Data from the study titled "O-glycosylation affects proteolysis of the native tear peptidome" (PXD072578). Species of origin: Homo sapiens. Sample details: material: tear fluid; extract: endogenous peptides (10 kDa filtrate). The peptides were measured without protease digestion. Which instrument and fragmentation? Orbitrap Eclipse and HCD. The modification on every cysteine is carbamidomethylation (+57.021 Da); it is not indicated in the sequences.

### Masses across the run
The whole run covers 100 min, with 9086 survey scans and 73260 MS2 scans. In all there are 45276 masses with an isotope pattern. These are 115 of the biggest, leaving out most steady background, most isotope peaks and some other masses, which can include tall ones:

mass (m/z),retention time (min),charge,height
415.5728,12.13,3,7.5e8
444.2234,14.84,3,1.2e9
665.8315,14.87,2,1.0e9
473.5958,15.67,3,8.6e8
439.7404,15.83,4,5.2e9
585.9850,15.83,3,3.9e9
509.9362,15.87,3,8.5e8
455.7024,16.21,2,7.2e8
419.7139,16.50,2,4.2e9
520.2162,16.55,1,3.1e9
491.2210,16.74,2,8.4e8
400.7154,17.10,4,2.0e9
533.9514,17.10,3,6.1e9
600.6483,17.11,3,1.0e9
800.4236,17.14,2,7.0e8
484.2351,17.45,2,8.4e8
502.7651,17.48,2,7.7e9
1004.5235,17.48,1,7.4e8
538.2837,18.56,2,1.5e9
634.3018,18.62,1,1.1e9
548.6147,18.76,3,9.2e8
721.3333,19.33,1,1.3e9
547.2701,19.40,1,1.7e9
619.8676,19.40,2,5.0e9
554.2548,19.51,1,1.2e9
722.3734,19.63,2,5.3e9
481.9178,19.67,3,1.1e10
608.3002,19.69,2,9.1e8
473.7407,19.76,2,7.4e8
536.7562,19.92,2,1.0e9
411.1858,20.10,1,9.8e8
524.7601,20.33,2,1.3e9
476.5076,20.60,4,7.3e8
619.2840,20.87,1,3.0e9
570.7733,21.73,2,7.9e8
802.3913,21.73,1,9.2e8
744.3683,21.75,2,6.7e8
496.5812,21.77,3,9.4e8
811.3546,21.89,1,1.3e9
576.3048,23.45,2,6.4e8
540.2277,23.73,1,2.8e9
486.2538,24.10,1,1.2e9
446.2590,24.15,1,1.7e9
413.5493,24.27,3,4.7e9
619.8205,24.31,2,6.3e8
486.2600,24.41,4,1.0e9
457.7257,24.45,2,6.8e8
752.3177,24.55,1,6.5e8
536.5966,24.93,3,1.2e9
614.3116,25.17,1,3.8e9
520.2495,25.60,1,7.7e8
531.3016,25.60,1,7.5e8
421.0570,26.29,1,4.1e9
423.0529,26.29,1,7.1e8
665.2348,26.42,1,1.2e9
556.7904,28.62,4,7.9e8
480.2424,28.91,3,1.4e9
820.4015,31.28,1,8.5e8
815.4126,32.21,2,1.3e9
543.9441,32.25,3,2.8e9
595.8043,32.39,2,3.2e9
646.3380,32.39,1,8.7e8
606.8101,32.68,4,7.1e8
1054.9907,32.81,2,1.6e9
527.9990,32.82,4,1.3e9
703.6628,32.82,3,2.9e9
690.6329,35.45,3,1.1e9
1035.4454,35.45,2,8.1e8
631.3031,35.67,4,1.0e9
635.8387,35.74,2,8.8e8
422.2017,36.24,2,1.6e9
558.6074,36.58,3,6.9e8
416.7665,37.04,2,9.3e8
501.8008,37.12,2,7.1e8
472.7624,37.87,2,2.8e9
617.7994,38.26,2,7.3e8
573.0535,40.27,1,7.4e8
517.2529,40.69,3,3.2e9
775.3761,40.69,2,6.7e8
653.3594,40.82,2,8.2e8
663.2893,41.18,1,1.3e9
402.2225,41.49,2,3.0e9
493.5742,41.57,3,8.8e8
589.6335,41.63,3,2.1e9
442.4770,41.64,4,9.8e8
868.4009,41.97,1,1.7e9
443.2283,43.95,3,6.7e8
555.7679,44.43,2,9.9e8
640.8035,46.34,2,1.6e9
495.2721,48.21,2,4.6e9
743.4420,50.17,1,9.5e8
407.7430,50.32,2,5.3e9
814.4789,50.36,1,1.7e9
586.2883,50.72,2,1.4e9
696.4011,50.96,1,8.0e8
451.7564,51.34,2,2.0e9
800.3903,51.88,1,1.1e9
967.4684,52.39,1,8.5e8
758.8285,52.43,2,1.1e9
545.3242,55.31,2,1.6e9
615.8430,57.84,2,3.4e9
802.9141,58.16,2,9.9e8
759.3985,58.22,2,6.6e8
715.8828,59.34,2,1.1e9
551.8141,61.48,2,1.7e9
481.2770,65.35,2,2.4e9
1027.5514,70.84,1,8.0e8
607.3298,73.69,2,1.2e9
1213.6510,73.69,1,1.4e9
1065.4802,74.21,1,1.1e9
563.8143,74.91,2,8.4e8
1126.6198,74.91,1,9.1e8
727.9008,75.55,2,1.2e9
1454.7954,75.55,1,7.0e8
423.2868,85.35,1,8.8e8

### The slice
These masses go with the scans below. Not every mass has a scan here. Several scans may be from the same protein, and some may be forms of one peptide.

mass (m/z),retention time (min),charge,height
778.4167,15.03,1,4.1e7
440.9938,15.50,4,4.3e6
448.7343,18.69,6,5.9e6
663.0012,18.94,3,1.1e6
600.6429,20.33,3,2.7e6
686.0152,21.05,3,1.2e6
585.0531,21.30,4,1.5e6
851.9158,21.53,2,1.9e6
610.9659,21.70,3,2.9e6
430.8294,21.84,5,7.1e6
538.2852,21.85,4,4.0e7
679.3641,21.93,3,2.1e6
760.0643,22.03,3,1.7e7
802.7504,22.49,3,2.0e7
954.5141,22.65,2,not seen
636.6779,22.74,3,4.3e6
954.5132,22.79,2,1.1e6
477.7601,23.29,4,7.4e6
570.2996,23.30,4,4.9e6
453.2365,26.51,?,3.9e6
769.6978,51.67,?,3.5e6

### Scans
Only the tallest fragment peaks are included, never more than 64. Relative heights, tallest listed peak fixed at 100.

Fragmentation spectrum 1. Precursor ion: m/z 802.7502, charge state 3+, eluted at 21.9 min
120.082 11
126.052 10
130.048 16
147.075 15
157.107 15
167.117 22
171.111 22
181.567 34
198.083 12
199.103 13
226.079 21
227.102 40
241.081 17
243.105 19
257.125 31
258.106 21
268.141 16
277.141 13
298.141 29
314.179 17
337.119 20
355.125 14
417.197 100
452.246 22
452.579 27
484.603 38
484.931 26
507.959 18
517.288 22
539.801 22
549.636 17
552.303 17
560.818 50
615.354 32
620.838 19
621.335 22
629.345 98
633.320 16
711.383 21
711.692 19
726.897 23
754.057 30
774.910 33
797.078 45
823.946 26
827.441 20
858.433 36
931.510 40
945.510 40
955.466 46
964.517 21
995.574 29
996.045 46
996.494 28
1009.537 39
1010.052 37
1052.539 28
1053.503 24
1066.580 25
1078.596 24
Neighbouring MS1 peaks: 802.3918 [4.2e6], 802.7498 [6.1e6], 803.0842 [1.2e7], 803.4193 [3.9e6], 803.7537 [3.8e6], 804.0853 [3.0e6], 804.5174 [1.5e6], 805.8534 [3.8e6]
Potential peptides:
- RPPKPGGHHRHPPPPPFQNQQ, 90%
Protein: Proline-rich protein 4 (PRR4, Q16378)
Marked peaks: imm(F) at 120.08 | y1-NH3 at 130.05 | y1 at 147.08 | y2-H2O at 257.13 | y2-NH3 at 258.11 | b10-NH3++ at 552.30 | b10++ at 560.82 | b11-NH3++ at 620.84 | b11-NH3++ isotope at 621.34 | b11++ at 629.35 | b14++ at 774.91 | precursor-NH3+++ at 797.08 | b17++ at 945.51 | y8 at 955.47 | b9 at 964.52 | b18++ at 1009.54 | b19++ at 1066.58

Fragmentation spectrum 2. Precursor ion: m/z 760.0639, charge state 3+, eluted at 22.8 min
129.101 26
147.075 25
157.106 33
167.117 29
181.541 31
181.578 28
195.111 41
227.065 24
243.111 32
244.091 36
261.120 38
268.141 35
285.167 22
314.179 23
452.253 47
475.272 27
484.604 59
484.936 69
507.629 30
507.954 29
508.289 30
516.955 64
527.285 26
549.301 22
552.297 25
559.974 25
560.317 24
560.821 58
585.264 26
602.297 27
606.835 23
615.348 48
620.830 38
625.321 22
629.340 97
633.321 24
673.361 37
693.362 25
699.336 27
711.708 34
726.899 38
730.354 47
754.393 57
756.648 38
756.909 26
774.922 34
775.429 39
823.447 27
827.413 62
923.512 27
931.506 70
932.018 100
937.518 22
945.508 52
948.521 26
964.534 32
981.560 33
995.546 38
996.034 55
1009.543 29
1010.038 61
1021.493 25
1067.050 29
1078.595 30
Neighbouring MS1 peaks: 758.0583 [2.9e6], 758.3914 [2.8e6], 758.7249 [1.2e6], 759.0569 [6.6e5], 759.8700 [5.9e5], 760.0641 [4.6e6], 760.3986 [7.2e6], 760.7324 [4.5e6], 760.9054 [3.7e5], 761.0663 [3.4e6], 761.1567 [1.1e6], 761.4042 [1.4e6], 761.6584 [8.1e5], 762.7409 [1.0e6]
Against scan 1, this peptide measures about 128.06 Da lighter. The peaks in common include that scan's b9, b10++, b11++, b14++, b17++, b18++ and y1. Moved by the same mass: scan 1's y8 to 827.41 (y7 here).
Potential peptides:
- RPPKPGGHHRHPPPPPFQNQ, 90%
Protein: Proline-rich protein 4 (PRR4, Q16378)
Marked peaks: y1 at 147.08 | y2-H2O at 243.11 | y2-NH3 at 244.09 | y2 at 261.12 | b10-NH3++ at 552.30 | b10++ at 560.82 | b11-NH3++ at 620.83 | b11++ at 629.34 | y6 at 730.35 | precursor-NH3+++ at 754.39 | b14++ at 774.92 | b14++ isotope at 775.43 | b15++ at 823.45 | y7 at 827.41 | b17++ at 945.51 | b9 at 964.53 | b18++ at 1009.54 | b18++ isotope at 1010.04 | y9 at 1021.49

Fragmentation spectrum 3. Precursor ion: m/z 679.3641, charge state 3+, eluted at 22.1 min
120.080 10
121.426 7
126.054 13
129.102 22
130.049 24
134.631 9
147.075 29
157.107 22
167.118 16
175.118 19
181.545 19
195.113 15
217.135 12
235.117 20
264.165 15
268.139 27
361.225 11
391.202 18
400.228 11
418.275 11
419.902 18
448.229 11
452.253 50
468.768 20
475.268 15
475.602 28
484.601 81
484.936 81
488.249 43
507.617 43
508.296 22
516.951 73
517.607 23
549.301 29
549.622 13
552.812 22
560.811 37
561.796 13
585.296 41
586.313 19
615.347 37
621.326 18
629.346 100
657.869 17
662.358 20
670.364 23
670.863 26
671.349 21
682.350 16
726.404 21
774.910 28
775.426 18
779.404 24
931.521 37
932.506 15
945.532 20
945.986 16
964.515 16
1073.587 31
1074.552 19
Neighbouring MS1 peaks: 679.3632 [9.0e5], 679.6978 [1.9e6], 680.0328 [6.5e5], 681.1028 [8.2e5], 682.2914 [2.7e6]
Compared with scan 2, this peptide measures about 242.10 Da lighter. Recurring here: scan 2's b9, b10++, b11++, b14++ and y1. Shifted by that mass: scan 2's y6 to 488.25 (y4 here), y9 to 779.40 (y7 here).
Potential peptides:
- RPPKPGGHHRHPPPPPFQ, 90%
Protein: Proline-rich protein 4 (PRR4, Q16378)
Marked peaks: imm(F) at 120.08 | y1-NH3 at 130.05 | y1 at 147.08 | y3 at 391.20 | y4 at 488.25 | b10++ at 560.81 | y5 at 585.30 | b11++ at 629.35 | y6 at 682.35 | b13++ at 726.40 | b14++ at 774.91 | y7 at 779.40 | b9 at 964.52

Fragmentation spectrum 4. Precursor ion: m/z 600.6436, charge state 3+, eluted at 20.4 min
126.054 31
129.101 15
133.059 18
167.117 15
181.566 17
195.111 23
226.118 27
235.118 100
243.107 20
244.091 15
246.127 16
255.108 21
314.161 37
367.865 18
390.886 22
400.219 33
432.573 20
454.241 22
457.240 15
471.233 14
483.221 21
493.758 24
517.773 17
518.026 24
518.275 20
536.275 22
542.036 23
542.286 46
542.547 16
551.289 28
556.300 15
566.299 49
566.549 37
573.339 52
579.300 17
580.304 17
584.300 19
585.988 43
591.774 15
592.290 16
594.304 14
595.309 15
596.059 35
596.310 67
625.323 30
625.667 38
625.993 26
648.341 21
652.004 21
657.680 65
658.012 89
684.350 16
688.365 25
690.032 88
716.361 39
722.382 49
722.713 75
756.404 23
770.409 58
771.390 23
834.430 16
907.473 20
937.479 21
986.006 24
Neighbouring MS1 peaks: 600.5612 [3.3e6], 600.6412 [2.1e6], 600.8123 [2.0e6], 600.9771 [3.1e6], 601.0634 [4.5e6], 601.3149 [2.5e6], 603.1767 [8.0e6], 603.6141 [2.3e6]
Potential peptides:
- KPGGHHRHPPPPPFQN, 90%
Protein: Proline-rich protein 4 (PRR4, Q16378)
Marked peaks: y1 at 133.06 | y2-H2O at 243.11 | y2-NH3 at 244.09 | b8++ at 454.24 | b9-H2O++ at 493.76 | b10-H2O++ at 542.29 | b10++ at 551.29 | b12++ at 648.34 | b7 at 770.41 | b15++ at 834.43 | b8 at 907.47

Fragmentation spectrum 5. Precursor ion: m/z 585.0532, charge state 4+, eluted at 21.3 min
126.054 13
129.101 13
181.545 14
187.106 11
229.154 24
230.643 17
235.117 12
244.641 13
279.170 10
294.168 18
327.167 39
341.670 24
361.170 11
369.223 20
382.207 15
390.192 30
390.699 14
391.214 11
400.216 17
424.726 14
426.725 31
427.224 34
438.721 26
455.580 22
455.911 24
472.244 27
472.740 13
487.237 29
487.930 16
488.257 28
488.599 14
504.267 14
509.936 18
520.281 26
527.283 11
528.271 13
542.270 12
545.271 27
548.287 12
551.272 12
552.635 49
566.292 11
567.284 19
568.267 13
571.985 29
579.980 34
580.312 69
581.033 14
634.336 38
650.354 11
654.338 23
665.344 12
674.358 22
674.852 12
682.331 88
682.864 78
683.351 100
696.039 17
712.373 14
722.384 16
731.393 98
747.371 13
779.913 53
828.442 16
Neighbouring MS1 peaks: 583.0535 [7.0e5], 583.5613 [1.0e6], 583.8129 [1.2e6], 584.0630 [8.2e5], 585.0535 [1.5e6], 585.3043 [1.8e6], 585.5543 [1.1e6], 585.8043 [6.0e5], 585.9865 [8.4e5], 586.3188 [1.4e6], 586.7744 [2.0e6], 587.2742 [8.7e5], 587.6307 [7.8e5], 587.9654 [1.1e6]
Potential peptides:
- GGHHRHPPPPPFQNQQRPPR, 90%
Protein: Proline-rich protein 4 (PRR4, Q16378)
Marked peaks: internal HR at 294.17 | b6++ at 341.67 | y3 at 369.22 | b7++ at 390.19 | b8++ at 438.72 | y11+++ at 455.58 | y11+++ isotope at 455.91 | y12+++ at 487.93 | y13+++ at 520.28 | b5 at 545.27 | y14+++ at 552.64 | y10++ at 634.34 | y16+++ at 650.35 | a6 at 654.34 | y11-NH3++ at 674.36 | b6 at 682.33 | y11++ at 682.86 | y17+++ at 696.04 | y12++ at 731.39 | y13++ at 779.91 | y14++ at 828.44

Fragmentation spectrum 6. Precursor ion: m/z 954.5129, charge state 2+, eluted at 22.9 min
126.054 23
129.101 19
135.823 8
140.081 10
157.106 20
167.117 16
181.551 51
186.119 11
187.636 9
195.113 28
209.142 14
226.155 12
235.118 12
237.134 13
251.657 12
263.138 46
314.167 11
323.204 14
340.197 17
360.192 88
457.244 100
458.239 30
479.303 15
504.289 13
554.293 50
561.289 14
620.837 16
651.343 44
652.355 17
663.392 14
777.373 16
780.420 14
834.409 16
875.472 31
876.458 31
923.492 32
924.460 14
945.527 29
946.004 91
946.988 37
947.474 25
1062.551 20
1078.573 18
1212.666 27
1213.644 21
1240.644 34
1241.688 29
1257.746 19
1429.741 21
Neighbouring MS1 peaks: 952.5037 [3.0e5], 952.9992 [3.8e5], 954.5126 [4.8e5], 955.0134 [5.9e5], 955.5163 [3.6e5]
Against scan 3, this peptide measures about 128.06 Da lighter. Moved by the same mass: that scan's y3 to 263.14 (y2 here), y4 to 360.19 (y3 here), y5 to 457.24 (y4 here), y6 to 554.29 (y5 here), y7 to 651.34 (y6 here).
Potential peptides:
- RPPKPGGHHRHPPPPPF, 90%
Protein: Proline-rich protein 4 (PRR4, Q16378)
Marked peaks: internal PP-CO at 167.12 | internal PP at 195.11 | internal PK at 226.16 | internal HP at 235.12 | b2-NH3 at 237.13 | y2 at 263.14 | internal PPK at 323.20 | internal KPGG at 340.20 | y3 at 360.19 | y4 at 457.24 | b4 at 479.30 | y5 at 554.29 | b11-NH3++ at 620.84 | y6 at 651.34 | y16++ at 876.46 | precursor-H2O++ at 945.53 | precursor-NH3++ at 946.00 | b9-NH3 at 947.47 | b11-NH3 at 1240.64 | y13 at 1429.74

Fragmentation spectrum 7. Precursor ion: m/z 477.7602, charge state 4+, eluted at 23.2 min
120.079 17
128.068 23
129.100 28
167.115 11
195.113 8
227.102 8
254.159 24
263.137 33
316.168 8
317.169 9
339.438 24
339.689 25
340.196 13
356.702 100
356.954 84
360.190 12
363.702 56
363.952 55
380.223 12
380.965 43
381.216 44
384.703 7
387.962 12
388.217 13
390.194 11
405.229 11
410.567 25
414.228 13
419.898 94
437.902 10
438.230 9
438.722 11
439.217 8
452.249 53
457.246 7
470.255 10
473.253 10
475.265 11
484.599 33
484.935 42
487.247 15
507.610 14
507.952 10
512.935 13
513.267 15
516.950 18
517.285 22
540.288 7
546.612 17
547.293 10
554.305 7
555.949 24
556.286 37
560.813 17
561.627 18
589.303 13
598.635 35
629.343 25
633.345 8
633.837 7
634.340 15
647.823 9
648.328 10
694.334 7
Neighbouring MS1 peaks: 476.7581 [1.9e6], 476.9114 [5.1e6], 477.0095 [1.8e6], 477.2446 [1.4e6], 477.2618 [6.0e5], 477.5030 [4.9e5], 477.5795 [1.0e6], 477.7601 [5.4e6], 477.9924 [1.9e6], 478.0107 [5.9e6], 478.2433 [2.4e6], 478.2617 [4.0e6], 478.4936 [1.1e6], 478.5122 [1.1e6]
Same neutral mass as scan 6, at another charge and at about the same time. The peaks in common include scan 6's y2, y3 and y4.
Potential peptides:
- RPPKPGGHHRHPPPPPF, 99%
Protein: Proline-rich protein 4 (PRR4, Q16378)
Marked peaks: imm(F) at 120.08 | b2 at 254.16 | y2 at 263.14 | internal KPGG at 340.20 | y3 at 360.19 | b8-H2O++ at 405.23 | b8++ at 414.23 | b11+++ at 419.90 | b12+++ at 452.25 | y4 at 457.25 | precursor-H2O++++ at 473.25 | b13+++ at 484.60 | b13+++ isotope at 484.94 | b14+++ at 516.95 | b14+++ isotope at 517.29 | b10++ at 560.81 | b11++ at 629.34

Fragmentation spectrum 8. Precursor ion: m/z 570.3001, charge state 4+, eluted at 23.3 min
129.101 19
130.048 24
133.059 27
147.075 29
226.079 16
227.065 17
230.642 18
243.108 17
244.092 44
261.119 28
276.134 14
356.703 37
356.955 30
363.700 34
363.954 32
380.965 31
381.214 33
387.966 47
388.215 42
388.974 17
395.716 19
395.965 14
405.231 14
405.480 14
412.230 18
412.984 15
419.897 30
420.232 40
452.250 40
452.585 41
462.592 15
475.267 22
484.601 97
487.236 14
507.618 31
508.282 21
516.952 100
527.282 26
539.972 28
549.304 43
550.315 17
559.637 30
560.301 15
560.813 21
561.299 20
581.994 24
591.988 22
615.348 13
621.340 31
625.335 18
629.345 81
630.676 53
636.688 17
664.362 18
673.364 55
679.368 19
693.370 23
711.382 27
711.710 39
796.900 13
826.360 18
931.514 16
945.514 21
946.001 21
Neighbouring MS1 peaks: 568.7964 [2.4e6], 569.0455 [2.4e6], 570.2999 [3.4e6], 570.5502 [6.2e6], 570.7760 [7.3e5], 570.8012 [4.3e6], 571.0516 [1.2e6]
Same neutral mass as scan 2, in a different charge state and at about the same time. The peaks in common include that scan's b10++, b11++, b17++, y1 and y2.
Potential peptides:
- RPPKPGGHHRHPPPPPFQNQ, 90%
Protein: Proline-rich protein 4 (PRR4, Q16378)
Marked peaks: y1-NH3 at 130.05 | y1 at 147.08 | y2-H2O at 243.11 | y2-NH3 at 244.09 | y2 at 261.12 | b8-H2O++ at 405.23 | b11+++ at 419.90 | b11+++ isotope at 420.23 | b12+++ at 452.25 | b12+++ isotope at 452.59 | b13+++ at 484.60 | b14+++ at 516.95 | b15+++ at 549.30 | b10++ at 560.81 | b11++ at 629.35 | b17+++ at 630.68 | b18+++ at 673.36 | b19+++ at 711.38 | b19+++ isotope at 711.71 | b17++ at 945.51

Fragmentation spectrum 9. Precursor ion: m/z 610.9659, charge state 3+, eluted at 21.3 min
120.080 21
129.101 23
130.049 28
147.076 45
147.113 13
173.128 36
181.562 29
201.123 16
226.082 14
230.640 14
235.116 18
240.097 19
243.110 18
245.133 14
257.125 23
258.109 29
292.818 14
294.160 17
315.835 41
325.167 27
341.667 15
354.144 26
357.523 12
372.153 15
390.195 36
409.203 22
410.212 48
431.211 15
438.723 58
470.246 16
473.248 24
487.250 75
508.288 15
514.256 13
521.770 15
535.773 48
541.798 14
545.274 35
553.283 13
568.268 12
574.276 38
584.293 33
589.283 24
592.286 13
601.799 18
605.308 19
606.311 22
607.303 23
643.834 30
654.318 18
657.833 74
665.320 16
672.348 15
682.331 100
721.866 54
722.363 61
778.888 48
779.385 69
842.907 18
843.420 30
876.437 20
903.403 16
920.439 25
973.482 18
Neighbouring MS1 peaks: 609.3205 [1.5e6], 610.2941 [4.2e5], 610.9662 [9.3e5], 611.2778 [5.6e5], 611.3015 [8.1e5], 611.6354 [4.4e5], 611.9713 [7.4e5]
Against scan 5, this peptide measures about 506.31 Da lighter. The peaks in common include that scan's b5, b6, b6++, b7++ and b8++.
Potential peptides:
- GGHHRHPPPPPFQNQQ, 98%
Protein: Proline-rich protein 4 (PRR4, Q16378)
Marked peaks: imm(F) at 120.08 | y1-NH3 at 130.05 | y1 at 147.08 | internal QN at 243.11 | y2-H2O at 257.13 | y2-NH3 at 258.11 | b6++ at 341.67 | y3-NH3 at 372.15 | b7++ at 390.20 | b8++ at 438.72 | b9++ at 487.25 | b10++ at 535.77 | b5 at 545.27 | b11++ at 584.29 | b12++ at 657.83 | b6 at 682.33 | b13++ at 721.87 | b13++ isotope at 722.36 | b14++ at 778.89 | b7 at 779.39 | b15++ at 842.91 | b8 at 876.44 | b9 at 973.48

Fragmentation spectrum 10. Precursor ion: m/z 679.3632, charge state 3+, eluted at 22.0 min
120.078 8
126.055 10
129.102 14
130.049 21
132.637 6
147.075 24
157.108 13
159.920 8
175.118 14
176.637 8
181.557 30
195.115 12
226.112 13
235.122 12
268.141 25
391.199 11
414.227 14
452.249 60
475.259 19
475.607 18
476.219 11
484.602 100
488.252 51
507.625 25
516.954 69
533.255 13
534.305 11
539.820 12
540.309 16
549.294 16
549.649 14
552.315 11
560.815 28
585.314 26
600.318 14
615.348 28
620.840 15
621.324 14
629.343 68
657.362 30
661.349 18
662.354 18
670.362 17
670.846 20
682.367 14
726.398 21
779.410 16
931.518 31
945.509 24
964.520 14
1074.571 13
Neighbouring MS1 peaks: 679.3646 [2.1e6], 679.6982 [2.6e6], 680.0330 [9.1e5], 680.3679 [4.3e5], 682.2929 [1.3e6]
The same precursor as scan 3 and at about the same time. The peaks in common include that scan's b9, b10++, b11++, b13++, y1, y3, y4 and y7.
Potential peptides:
- RPPKPGGHHRHPPPPPFQ, 90%
Protein: Proline-rich protein 4 (PRR4, Q16378)
Marked peaks: imm(F) at 120.08 | y1-NH3 at 130.05 | y1 at 147.08 | y3 at 391.20 | y4 at 488.25 | internal PPKPGG at 534.31 | b10++ at 560.82 | y5 at 585.31 | b11-NH3++ at 620.84 | b11++ at 629.34 | y6 at 682.37 | b13++ at 726.40 | y7 at 779.41 | b17++ at 945.51 | b9 at 964.52

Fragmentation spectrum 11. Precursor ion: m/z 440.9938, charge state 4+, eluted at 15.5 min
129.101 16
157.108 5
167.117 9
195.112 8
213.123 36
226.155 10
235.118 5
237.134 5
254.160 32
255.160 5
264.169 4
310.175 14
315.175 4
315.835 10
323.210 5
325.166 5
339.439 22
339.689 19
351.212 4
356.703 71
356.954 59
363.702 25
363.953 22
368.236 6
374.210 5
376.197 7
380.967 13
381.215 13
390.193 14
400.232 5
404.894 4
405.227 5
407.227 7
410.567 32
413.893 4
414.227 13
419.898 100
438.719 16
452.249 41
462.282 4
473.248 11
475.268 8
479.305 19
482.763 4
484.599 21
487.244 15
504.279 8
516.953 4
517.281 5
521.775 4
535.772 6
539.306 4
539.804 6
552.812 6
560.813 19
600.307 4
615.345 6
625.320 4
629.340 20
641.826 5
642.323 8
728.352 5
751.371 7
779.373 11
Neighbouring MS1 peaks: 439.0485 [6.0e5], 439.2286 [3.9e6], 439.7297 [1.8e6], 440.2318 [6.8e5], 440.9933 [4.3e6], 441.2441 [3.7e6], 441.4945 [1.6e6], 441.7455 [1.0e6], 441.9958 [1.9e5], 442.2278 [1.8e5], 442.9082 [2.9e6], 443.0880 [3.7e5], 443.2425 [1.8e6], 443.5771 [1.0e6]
Against scan 6, the neutral mass is about 147.07 Da lighter. The peaks in common include scan 6's b4. Moved by the same mass: scan 6's y3 to 213.12 (y2 here), y4 to 310.18 (y3 here), y5 to 407.23 (y4 here), y6 to 504.28 (y5 here).
Potential peptides:
- RPPKPGGHHRHPPPPP, 99%
Protein: Proline-rich protein 4 (PRR4, Q16378)
Marked peaks: y2-H2O at 195.11 | y2 at 213.12 | b2-NH3 at 237.13 | b2 at 254.16 | y3 at 310.18 | b3 at 351.21 | b10+++ at 374.21 | b8-H2O++ at 405.23 | y4 at 407.23 | b11+++ at 419.90 | b12+++ at 452.25 | b4-NH3 at 462.28 | b4 at 479.31 | b9++ at 482.76 | b13+++ at 484.60 | y5 at 504.28 | b14+++ at 516.95 | b10++ at 560.81 | b11++ at 629.34 | y12++ at 641.83 | internal PGGHHR at 642.32

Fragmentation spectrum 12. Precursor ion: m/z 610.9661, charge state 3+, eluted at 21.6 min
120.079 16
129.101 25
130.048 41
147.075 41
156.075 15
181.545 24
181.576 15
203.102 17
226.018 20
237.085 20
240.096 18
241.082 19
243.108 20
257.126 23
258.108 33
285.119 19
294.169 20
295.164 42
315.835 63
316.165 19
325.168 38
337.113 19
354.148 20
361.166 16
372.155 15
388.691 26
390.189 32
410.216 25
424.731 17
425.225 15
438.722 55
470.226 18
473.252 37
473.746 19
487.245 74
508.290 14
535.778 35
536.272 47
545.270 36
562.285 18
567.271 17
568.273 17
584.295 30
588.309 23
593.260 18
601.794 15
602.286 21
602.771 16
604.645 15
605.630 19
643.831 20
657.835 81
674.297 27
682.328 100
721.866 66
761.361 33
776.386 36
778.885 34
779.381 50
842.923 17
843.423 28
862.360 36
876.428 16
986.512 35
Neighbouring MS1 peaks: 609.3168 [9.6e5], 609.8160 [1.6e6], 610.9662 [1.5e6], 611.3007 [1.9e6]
Same precursor as scan 9 and at about the same time. The peaks in common include that scan's b9++, b10++, b11++, b12++, b13++, b14++, b15++ and y1.
Potential peptides:
- GGHHRHPPPPPFQNQQ, 99%
Protein: Proline-rich protein 4 (PRR4, Q16378)
Marked peaks: imm(F) at 120.08 | y1-NH3 at 130.05 | y1 at 147.08 | internal QN at 243.11 | y2-H2O at 257.13 | y2-NH3 at 258.11 | internal HR at 294.17 | y3-NH3 at 372.16 | b7++ at 390.19 | b8++ at 438.72 | b9++ at 487.25 | b10++ at 535.78 | b5 at 545.27 | b11++ at 584.30 | b12++ at 657.84 | b6 at 682.33 | b13++ at 721.87 | y6 at 761.36 | b14++ at 778.89 | b7 at 779.38 | b15++ at 842.92 | b15++ isotope at 843.42 | b8 at 876.43

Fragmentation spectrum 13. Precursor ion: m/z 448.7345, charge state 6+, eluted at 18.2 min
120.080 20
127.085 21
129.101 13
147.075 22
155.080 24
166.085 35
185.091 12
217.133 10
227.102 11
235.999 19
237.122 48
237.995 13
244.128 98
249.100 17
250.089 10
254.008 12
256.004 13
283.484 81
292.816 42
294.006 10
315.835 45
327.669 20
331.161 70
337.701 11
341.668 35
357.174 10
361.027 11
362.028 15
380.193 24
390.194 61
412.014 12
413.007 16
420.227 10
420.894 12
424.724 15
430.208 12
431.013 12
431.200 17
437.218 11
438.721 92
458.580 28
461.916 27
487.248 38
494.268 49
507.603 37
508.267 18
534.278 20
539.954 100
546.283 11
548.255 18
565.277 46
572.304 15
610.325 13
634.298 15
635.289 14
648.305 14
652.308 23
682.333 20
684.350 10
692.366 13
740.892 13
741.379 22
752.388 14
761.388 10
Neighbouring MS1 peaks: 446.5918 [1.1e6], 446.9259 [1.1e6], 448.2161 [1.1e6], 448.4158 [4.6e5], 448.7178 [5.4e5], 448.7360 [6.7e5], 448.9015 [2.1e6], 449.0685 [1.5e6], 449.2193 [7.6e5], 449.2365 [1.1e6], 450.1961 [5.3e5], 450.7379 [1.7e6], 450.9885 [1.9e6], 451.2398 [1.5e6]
Compared with scan 5, the neutral mass is about 350.18 Da heavier. The peaks in common include that scan's b6, b6++, b7++ and b8++. Moved by the same mass, divided by the ion's charge: scan 5's y11+++ to 572.30 (y14+++ here).
Potential peptides:
- GGHHRHPPPPPFQNQQRPPRRGH, 90%
Protein: Proline-rich protein 4 (PRR4, Q16378)
Marked peaks: imm(F) at 120.08 | b8+++ at 292.82 | b6++ at 341.67 | b7++ at 390.19 | b8-NH3++ at 430.21 | b8++ at 438.72 | y11+++ at 458.58 | b9++ at 487.25 | y12+++ at 507.60 | y13+++ at 539.95 | y14+++ at 572.30 | b6 at 682.33 | y12-NH3++ at 752.39
Likely co-fragmented peptide: GPPQGQSPQ (2+, m/z 448.22): y1 at 147.08 | b2 at 155.08 | y2 at 244.13 | y3 at 331.16 | b4 at 380.19 | b5 at 437.22 | b6 at 565.28 | b7 at 652.31

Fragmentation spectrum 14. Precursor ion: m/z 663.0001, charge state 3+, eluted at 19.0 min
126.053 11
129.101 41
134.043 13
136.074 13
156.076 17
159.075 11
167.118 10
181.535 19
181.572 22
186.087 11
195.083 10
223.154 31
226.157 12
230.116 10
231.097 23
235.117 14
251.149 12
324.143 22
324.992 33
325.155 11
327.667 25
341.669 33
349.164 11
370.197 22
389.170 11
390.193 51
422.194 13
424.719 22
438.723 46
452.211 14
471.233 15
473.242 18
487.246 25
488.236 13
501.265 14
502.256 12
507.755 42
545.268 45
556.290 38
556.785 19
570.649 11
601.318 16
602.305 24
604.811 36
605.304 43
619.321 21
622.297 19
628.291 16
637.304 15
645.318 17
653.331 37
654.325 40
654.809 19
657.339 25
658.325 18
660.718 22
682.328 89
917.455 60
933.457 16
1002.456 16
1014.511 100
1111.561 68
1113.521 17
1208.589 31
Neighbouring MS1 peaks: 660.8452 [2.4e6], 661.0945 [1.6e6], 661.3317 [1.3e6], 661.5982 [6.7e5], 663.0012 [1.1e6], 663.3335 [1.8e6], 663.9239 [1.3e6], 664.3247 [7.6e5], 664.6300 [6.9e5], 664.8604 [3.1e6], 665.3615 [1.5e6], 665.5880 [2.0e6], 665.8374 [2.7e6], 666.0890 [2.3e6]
Compared with scan 12, this peptide measures about 156.10 Da heavier. Shared peaks include scan 12's b5, b6, b7++, b8++ and b9++. Shifted by that mass: that scan's y6 to 917.46 (y7 here).
Potential peptides:
- GGHHRHPPPPPFQNQQR, 90%
Protein: Proline-rich protein 4 (PRR4, Q16378)
Marked peaks: internal HP at 235.12 | b6++ at 341.67 | b4 at 389.17 | b7++ at 390.19 | b8++ at 438.72 | b9++ at 487.25 | y8++ at 507.76 | b5 at 545.27 | y9++ at 556.29 | y10++ at 604.81 | y11++ at 653.33 | b6 at 682.33 | y7 at 917.46 | y8 at 1014.51 | y9 at 1111.56

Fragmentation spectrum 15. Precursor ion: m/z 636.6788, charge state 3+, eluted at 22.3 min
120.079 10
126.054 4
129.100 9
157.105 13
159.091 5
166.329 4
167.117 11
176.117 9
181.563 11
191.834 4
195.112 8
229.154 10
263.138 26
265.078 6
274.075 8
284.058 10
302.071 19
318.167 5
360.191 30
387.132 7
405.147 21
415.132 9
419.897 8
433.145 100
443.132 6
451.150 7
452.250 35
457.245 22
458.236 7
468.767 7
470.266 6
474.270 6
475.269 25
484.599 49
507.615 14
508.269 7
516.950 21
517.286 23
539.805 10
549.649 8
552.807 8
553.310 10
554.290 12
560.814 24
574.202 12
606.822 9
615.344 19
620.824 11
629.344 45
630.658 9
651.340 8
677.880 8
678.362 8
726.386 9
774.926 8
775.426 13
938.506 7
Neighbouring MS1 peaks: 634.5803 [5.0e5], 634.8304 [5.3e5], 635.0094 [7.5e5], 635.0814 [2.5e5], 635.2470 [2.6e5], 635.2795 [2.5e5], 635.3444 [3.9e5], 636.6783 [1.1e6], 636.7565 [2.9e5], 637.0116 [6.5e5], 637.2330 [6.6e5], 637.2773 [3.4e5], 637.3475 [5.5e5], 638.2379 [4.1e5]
The same neutral mass as scan 7, in a different charge state. Shared peaks include that scan's b10++, b11++, y2, y3 and y4.
Potential peptides:
- RPPKPGGHHRHPPPPPF, 90%
Protein: Proline-rich protein 4 (PRR4, Q16378)
Marked peaks: imm(F) at 120.08 | y2 at 263.14 | y3 at 360.19 | y4 at 457.25 | y5 at 554.29 | b10++ at 560.81 | b11-NH3++ at 620.82 | b11++ at 629.34 | y6 at 651.34 | b12++ at 677.88 | b13++ at 726.39 | b14++ at 774.93 | b14++ isotope at 775.43

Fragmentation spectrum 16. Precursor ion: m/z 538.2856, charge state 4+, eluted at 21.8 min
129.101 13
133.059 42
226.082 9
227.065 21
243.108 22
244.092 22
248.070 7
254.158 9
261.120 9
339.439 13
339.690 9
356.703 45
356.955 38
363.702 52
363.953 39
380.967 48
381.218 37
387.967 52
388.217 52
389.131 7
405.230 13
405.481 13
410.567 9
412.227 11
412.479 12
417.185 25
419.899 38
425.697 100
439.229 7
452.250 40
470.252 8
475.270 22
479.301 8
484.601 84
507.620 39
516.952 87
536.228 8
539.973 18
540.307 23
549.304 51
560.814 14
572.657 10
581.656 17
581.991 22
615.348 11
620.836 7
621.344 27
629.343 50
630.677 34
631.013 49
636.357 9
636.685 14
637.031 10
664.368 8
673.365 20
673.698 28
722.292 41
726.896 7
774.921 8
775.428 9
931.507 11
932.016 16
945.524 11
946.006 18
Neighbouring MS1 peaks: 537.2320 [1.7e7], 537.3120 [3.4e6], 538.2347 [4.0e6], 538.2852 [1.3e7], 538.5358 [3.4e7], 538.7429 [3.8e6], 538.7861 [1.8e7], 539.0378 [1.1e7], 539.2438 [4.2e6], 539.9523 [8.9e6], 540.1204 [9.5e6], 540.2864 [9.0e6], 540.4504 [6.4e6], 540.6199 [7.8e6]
Against scan 3, the neutral mass is about 114.04 Da heavier. Shared peaks include scan 3's b10++, b11++ and b14++. Moved by the same mass: scan 3's y1 to 261.12 (y2 here).
Potential peptides:
- RPPKPGGHHRHPPPPPFQN, 99%
Protein: Proline-rich protein 4 (PRR4, Q16378)
Marked peaks: y1 at 133.06 | y2-H2O at 243.11 | y2-NH3 at 244.09 | b2 at 254.16 | y2 at 261.12 | b8-H2O++ at 405.23 | b11+++ at 419.90 | b12+++ at 452.25 | b4 at 479.30 | b13+++ at 484.60 | b14+++ at 516.95 | b15+++ at 549.30 | b10++ at 560.81 | b16+++ at 581.66 | b16+++ isotope at 581.99 | b11-NH3++ at 620.84 | b11++ at 629.34 | b17+++ at 630.68 | b17+++ isotope at 631.01 | b18+++ at 673.37 | b18+++ isotope at 673.70 | b14++ at 774.92 | b14++ isotope at 775.43 | b17++ at 945.52

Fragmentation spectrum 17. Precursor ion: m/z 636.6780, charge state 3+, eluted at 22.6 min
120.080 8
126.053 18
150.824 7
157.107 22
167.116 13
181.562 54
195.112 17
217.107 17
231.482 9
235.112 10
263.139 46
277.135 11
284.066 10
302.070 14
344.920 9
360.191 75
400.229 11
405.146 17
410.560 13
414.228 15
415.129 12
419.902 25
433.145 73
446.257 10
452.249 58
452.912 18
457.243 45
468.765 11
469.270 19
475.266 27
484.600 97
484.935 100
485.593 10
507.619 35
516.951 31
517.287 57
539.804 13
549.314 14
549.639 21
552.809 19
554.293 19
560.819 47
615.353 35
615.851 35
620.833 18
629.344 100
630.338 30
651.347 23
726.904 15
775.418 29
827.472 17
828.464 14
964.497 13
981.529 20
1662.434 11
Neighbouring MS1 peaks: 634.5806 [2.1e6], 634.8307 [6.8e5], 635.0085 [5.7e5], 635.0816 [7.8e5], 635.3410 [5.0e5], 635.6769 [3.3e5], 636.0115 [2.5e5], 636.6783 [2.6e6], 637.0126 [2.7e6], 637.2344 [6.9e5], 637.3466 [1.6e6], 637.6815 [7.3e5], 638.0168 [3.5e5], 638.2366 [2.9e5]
Same neutral mass as scan 7, at another charge. Shared peaks include that scan's b8++, b10++, b11++, y2, y3 and y4.
Potential peptides:
- RPPKPGGHHRHPPPPPF, 90%
Protein: Proline-rich protein 4 (PRR4, Q16378)
Marked peaks: imm(F) at 120.08 | y2 at 263.14 | y3 at 360.19 | b8++ at 414.23 | y4 at 457.24 | y5 at 554.29 | b10++ at 560.82 | b11-NH3++ at 620.83 | b11++ at 629.34 | y6 at 651.35 | b8 at 827.47

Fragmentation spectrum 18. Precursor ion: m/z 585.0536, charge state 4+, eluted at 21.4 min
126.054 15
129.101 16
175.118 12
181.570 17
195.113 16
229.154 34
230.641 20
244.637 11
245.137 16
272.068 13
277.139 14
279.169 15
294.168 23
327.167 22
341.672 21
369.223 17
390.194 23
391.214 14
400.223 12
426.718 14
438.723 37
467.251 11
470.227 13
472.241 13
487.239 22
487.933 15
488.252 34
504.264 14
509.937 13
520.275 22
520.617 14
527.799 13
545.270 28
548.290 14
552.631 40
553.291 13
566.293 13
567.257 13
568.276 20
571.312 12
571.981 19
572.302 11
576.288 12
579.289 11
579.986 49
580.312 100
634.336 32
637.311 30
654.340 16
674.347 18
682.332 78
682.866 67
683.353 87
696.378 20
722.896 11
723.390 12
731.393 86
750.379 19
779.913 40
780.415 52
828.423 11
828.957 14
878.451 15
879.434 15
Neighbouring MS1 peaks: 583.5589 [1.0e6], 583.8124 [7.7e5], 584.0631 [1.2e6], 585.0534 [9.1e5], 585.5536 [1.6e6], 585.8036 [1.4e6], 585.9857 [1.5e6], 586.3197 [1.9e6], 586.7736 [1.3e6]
The same precursor as scan 5 and at about the same time. Shared peaks include that scan's y3, y10++, y11++, y12++, y12+++, y13++, y13+++ and y14+++.
Potential peptides:
- GGHHRHPPPPPFQNQQRPPR, 90%
Protein: Proline-rich protein 4 (PRR4, Q16378)
Marked peaks: y1 at 175.12 | b6++ at 341.67 | y3 at 369.22 | b7++ at 390.19 | b8++ at 438.72 | b9++ at 487.24 | y12+++ at 487.93 | internal GHHR at 488.25 | y13+++ at 520.28 | b5 at 545.27 | y14+++ at 552.63 | y10++ at 634.34 | y11-NH3++ at 674.35 | b6 at 682.33 | y11++ at 682.87 | y12++ at 731.39 | y13++ at 779.91 | y13++ isotope at 780.42 | y7-NH3 at 878.45

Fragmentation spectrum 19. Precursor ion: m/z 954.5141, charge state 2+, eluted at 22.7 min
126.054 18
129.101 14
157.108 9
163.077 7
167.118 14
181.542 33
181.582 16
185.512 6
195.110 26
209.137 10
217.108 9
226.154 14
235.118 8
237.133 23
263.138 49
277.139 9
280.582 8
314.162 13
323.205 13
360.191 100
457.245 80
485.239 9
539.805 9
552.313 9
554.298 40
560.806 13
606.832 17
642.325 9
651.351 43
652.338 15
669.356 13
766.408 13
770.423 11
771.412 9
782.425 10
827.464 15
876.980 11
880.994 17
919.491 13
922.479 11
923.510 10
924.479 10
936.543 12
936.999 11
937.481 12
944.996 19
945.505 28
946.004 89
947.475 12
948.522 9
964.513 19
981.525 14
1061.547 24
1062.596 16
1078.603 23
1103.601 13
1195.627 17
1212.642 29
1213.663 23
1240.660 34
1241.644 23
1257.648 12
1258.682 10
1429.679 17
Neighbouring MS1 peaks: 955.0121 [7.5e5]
Same neutral mass as scan 15, at another charge and at about the same time. Recurring here: that scan's b10++, y2, y3, y4, y5 and y6.
Potential peptides:
- RPPKPGGHHRHPPPPPF, 99%
Protein: Proline-rich protein 4 (PRR4, Q16378)
Marked peaks: internal PK at 226.15 | internal HP at 235.12 | b2-NH3 at 237.13 | y2 at 263.14 | internal PPK at 323.21 | y3 at 360.19 | y4 at 457.25 | y5 at 554.30 | b10++ at 560.81 | internal PGGHHR at 642.33 | y6 at 651.35 | b12-NH3++ at 669.36 | b14-NH3++ at 766.41 | b8 at 827.46 | precursor-H2O++ at 945.51 | precursor-NH3++ at 946.00 | b9 at 964.51 | b10-NH3 at 1103.60 | b11-NH3 at 1240.66

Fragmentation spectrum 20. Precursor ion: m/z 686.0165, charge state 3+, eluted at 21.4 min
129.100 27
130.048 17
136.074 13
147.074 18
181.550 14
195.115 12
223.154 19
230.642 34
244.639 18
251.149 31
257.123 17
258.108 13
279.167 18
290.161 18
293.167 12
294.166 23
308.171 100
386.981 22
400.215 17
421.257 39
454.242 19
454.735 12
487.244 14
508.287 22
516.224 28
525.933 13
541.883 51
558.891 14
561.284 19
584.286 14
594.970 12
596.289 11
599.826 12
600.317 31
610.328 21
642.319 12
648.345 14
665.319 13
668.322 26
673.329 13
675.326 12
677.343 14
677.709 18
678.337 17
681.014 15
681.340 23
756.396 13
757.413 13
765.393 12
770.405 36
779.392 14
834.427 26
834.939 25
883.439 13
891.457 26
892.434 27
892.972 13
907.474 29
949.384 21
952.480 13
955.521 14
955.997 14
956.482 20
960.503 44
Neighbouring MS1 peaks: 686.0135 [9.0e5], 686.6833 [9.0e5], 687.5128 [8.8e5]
Relative to scan 12, this peptide measures about 225.15 Da heavier. The peaks in common include scan 12's y1. Shifted by that mass, divided by the ion's charge: that scan's b5 to 770.41 (b7 here), b6 to 907.47 (b8 here), b9++ to 599.83 (b11++ here), b10++ to 648.35 (b12++ here), b13++ to 834.43 (b15++ here).
Potential peptides:
- KPGGHHRHPPPPPFQNQQ, 90%
Protein: Proline-rich protein 4 (PRR4, Q16378)
Marked peaks: y1-NH3 at 130.05 | y1 at 147.07 | y2-H2O at 257.12 | y2-NH3 at 258.11 | b8++ at 454.24 | b11++ at 599.83 | b12++ at 648.35 | b7 at 770.41 | b15++ at 834.43 | b16++ at 891.46 | b8 at 907.47

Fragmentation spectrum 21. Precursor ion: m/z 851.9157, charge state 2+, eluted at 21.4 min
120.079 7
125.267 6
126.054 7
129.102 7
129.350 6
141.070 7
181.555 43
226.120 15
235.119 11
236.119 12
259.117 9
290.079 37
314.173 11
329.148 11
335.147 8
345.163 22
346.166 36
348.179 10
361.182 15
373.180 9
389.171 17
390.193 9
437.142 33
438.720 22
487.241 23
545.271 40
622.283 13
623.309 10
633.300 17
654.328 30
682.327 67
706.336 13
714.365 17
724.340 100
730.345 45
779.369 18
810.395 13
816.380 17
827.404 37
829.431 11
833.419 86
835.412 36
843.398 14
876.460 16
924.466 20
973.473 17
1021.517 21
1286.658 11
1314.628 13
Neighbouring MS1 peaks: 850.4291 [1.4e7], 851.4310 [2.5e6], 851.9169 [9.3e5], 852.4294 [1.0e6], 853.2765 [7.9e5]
Compared with scan 9, this peptide measures about 128.06 Da lighter. The peaks in common include that scan's b5, b6, b7, b7++, b8++, b9 and b9++.
Potential peptides:
- GGHHRHPPPPPFQNQ, 99%
Protein: Proline-rich protein 4 (PRR4, Q16378)
Marked peaks: imm(F) at 120.08 | b4 at 389.17 | b7++ at 390.19 | b8++ at 438.72 | b9++ at 487.24 | b5 at 545.27 | y5 at 633.30 | a6 at 654.33 | b6 at 682.33 | y6 at 730.35 | b7 at 779.37 | y7 at 827.40 | precursor-NH3++ at 843.40 | y8 at 924.47 | b9 at 973.47 | y9 at 1021.52

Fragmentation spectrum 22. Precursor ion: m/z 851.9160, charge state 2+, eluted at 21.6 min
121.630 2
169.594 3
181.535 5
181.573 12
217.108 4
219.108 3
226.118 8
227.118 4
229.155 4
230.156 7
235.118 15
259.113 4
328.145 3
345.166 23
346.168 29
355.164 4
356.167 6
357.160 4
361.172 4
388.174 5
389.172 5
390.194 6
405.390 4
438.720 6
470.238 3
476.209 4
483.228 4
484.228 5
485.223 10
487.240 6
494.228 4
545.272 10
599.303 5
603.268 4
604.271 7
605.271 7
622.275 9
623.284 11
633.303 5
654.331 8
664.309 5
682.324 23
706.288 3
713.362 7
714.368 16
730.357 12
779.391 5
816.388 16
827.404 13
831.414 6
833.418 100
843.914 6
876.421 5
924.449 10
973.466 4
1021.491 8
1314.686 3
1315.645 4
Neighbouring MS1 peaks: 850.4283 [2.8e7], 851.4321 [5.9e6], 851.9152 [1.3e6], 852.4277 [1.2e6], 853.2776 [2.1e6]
The same precursor as scan 21 and at about the same time. The peaks in common include scan 21's b6, b7++, b8++, b9++, y5, y6, y7 and y8.
Potential peptides:
- GGHHRHPPPPPFQNQ, 99%
Protein: Proline-rich protein 4 (PRR4, Q16378)
Marked peaks: a4 at 361.17 | b4 at 389.17 | b7++ at 390.19 | b8++ at 438.72 | internal PPFQ at 470.24 | b9++ at 487.24 | b5 at 545.27 | y5 at 633.30 | a6 at 654.33 | b6-H2O at 664.31 | b6 at 682.32 | b13-NH3++ at 713.36 | y6 at 730.36 | b7 at 779.39 | y7 at 827.40 | b8 at 876.42 | y8 at 924.45 | y9 at 1021.49 | b12 at 1314.69

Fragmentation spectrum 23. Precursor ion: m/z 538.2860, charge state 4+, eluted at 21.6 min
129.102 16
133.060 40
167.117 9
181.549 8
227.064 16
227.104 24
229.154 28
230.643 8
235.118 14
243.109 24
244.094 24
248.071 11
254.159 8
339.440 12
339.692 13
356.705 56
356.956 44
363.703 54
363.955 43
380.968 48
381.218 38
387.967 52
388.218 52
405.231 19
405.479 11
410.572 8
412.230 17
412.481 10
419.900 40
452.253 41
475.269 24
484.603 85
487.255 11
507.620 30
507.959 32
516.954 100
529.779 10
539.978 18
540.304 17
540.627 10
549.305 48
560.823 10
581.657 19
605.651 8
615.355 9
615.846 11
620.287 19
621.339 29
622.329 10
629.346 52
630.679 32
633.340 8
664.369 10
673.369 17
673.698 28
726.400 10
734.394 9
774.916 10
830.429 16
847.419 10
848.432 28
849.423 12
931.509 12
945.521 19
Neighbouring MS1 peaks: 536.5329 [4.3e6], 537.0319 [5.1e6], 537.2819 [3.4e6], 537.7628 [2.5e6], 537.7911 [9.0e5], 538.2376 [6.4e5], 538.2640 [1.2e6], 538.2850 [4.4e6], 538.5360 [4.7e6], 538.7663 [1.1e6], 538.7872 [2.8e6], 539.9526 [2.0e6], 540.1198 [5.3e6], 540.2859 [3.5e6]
The same precursor as scan 16 and at about the same time. The peaks in common include that scan's b13+++, b14+++, b15+++, b16+++, b17++, b17+++, b18+++ and y1.
Potential peptides:
- RPPKPGGHHRHPPPPPFQN, 99%
Protein: Proline-rich protein 4 (PRR4, Q16378)
Marked peaks: y1 at 133.06 | y2-H2O at 243.11 | y2-NH3 at 244.09 | b2 at 254.16 | b8-H2O++ at 405.23 | b11+++ at 419.90 | b12+++ at 452.25 | b13+++ at 484.60 | b14+++ at 516.95 | b15+++ at 549.31 | b10++ at 560.82 | b16+++ at 581.66 | b11++ at 629.35 | b17+++ at 630.68 | internal PPPPPF at 633.34 | b18+++ at 673.37 | b18+++ isotope at 673.70 | b13++ at 726.40 | b17++ at 945.52

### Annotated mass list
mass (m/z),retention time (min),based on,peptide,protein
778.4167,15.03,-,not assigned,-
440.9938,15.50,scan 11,RPPKPGGHHRHPPPPP,PRR4
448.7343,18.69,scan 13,GGHHRHPPPPPFQNQQRPPRRGH,PRR4
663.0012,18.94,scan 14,GGHHRHPPPPPFQNQQR,PRR4
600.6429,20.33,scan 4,KPGGHHRHPPPPPFQN,PRR4
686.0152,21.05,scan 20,KPGGHHRHPPPPPFQNQQ,PRR4
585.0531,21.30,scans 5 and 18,GGHHRHPPPPPFQNQQRPPR,PRR4
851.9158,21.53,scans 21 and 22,GGHHRHPPPPPFQNQ,PRR4
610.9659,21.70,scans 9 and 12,GGHHRHPPPPPFQNQQ,PRR4
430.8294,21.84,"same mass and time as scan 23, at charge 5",RPPKPGGHHRHPPPPPFQN,PRR4
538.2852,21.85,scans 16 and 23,RPPKPGGHHRHPPPPPFQN,PRR4
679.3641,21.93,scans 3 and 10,RPPKPGGHHRHPPPPPFQ,PRR4
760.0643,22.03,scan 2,RPPKPGGHHRHPPPPPFQNQ,PRR4
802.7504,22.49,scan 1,RPPKPGGHHRHPPPPPFQNQQ,PRR4
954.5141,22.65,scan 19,RPPKPGGHHRHPPPPPF,PRR4
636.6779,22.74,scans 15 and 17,RPPKPGGHHRHPPPPPF,PRR4
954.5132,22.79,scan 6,RPPKPGGHHRHPPPPPF,PRR4
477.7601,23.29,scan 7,RPPKPGGHHRHPPPPPF,PRR4
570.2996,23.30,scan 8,RPPKPGGHHRHPPPPPFQNQ,PRR4
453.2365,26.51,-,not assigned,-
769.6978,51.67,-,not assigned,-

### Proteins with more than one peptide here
- Scans 1, 2, 3, 4, 5, 6, 7, 8, 9, 10, 11, 12, 13, 14, 15, 16, 17, 18, 19, 20, 21, 22 and 23: 13 peptides of Proline-rich protein 4 (PRR4, Q16378). These scans cover residues 72-99 of its 134 residues.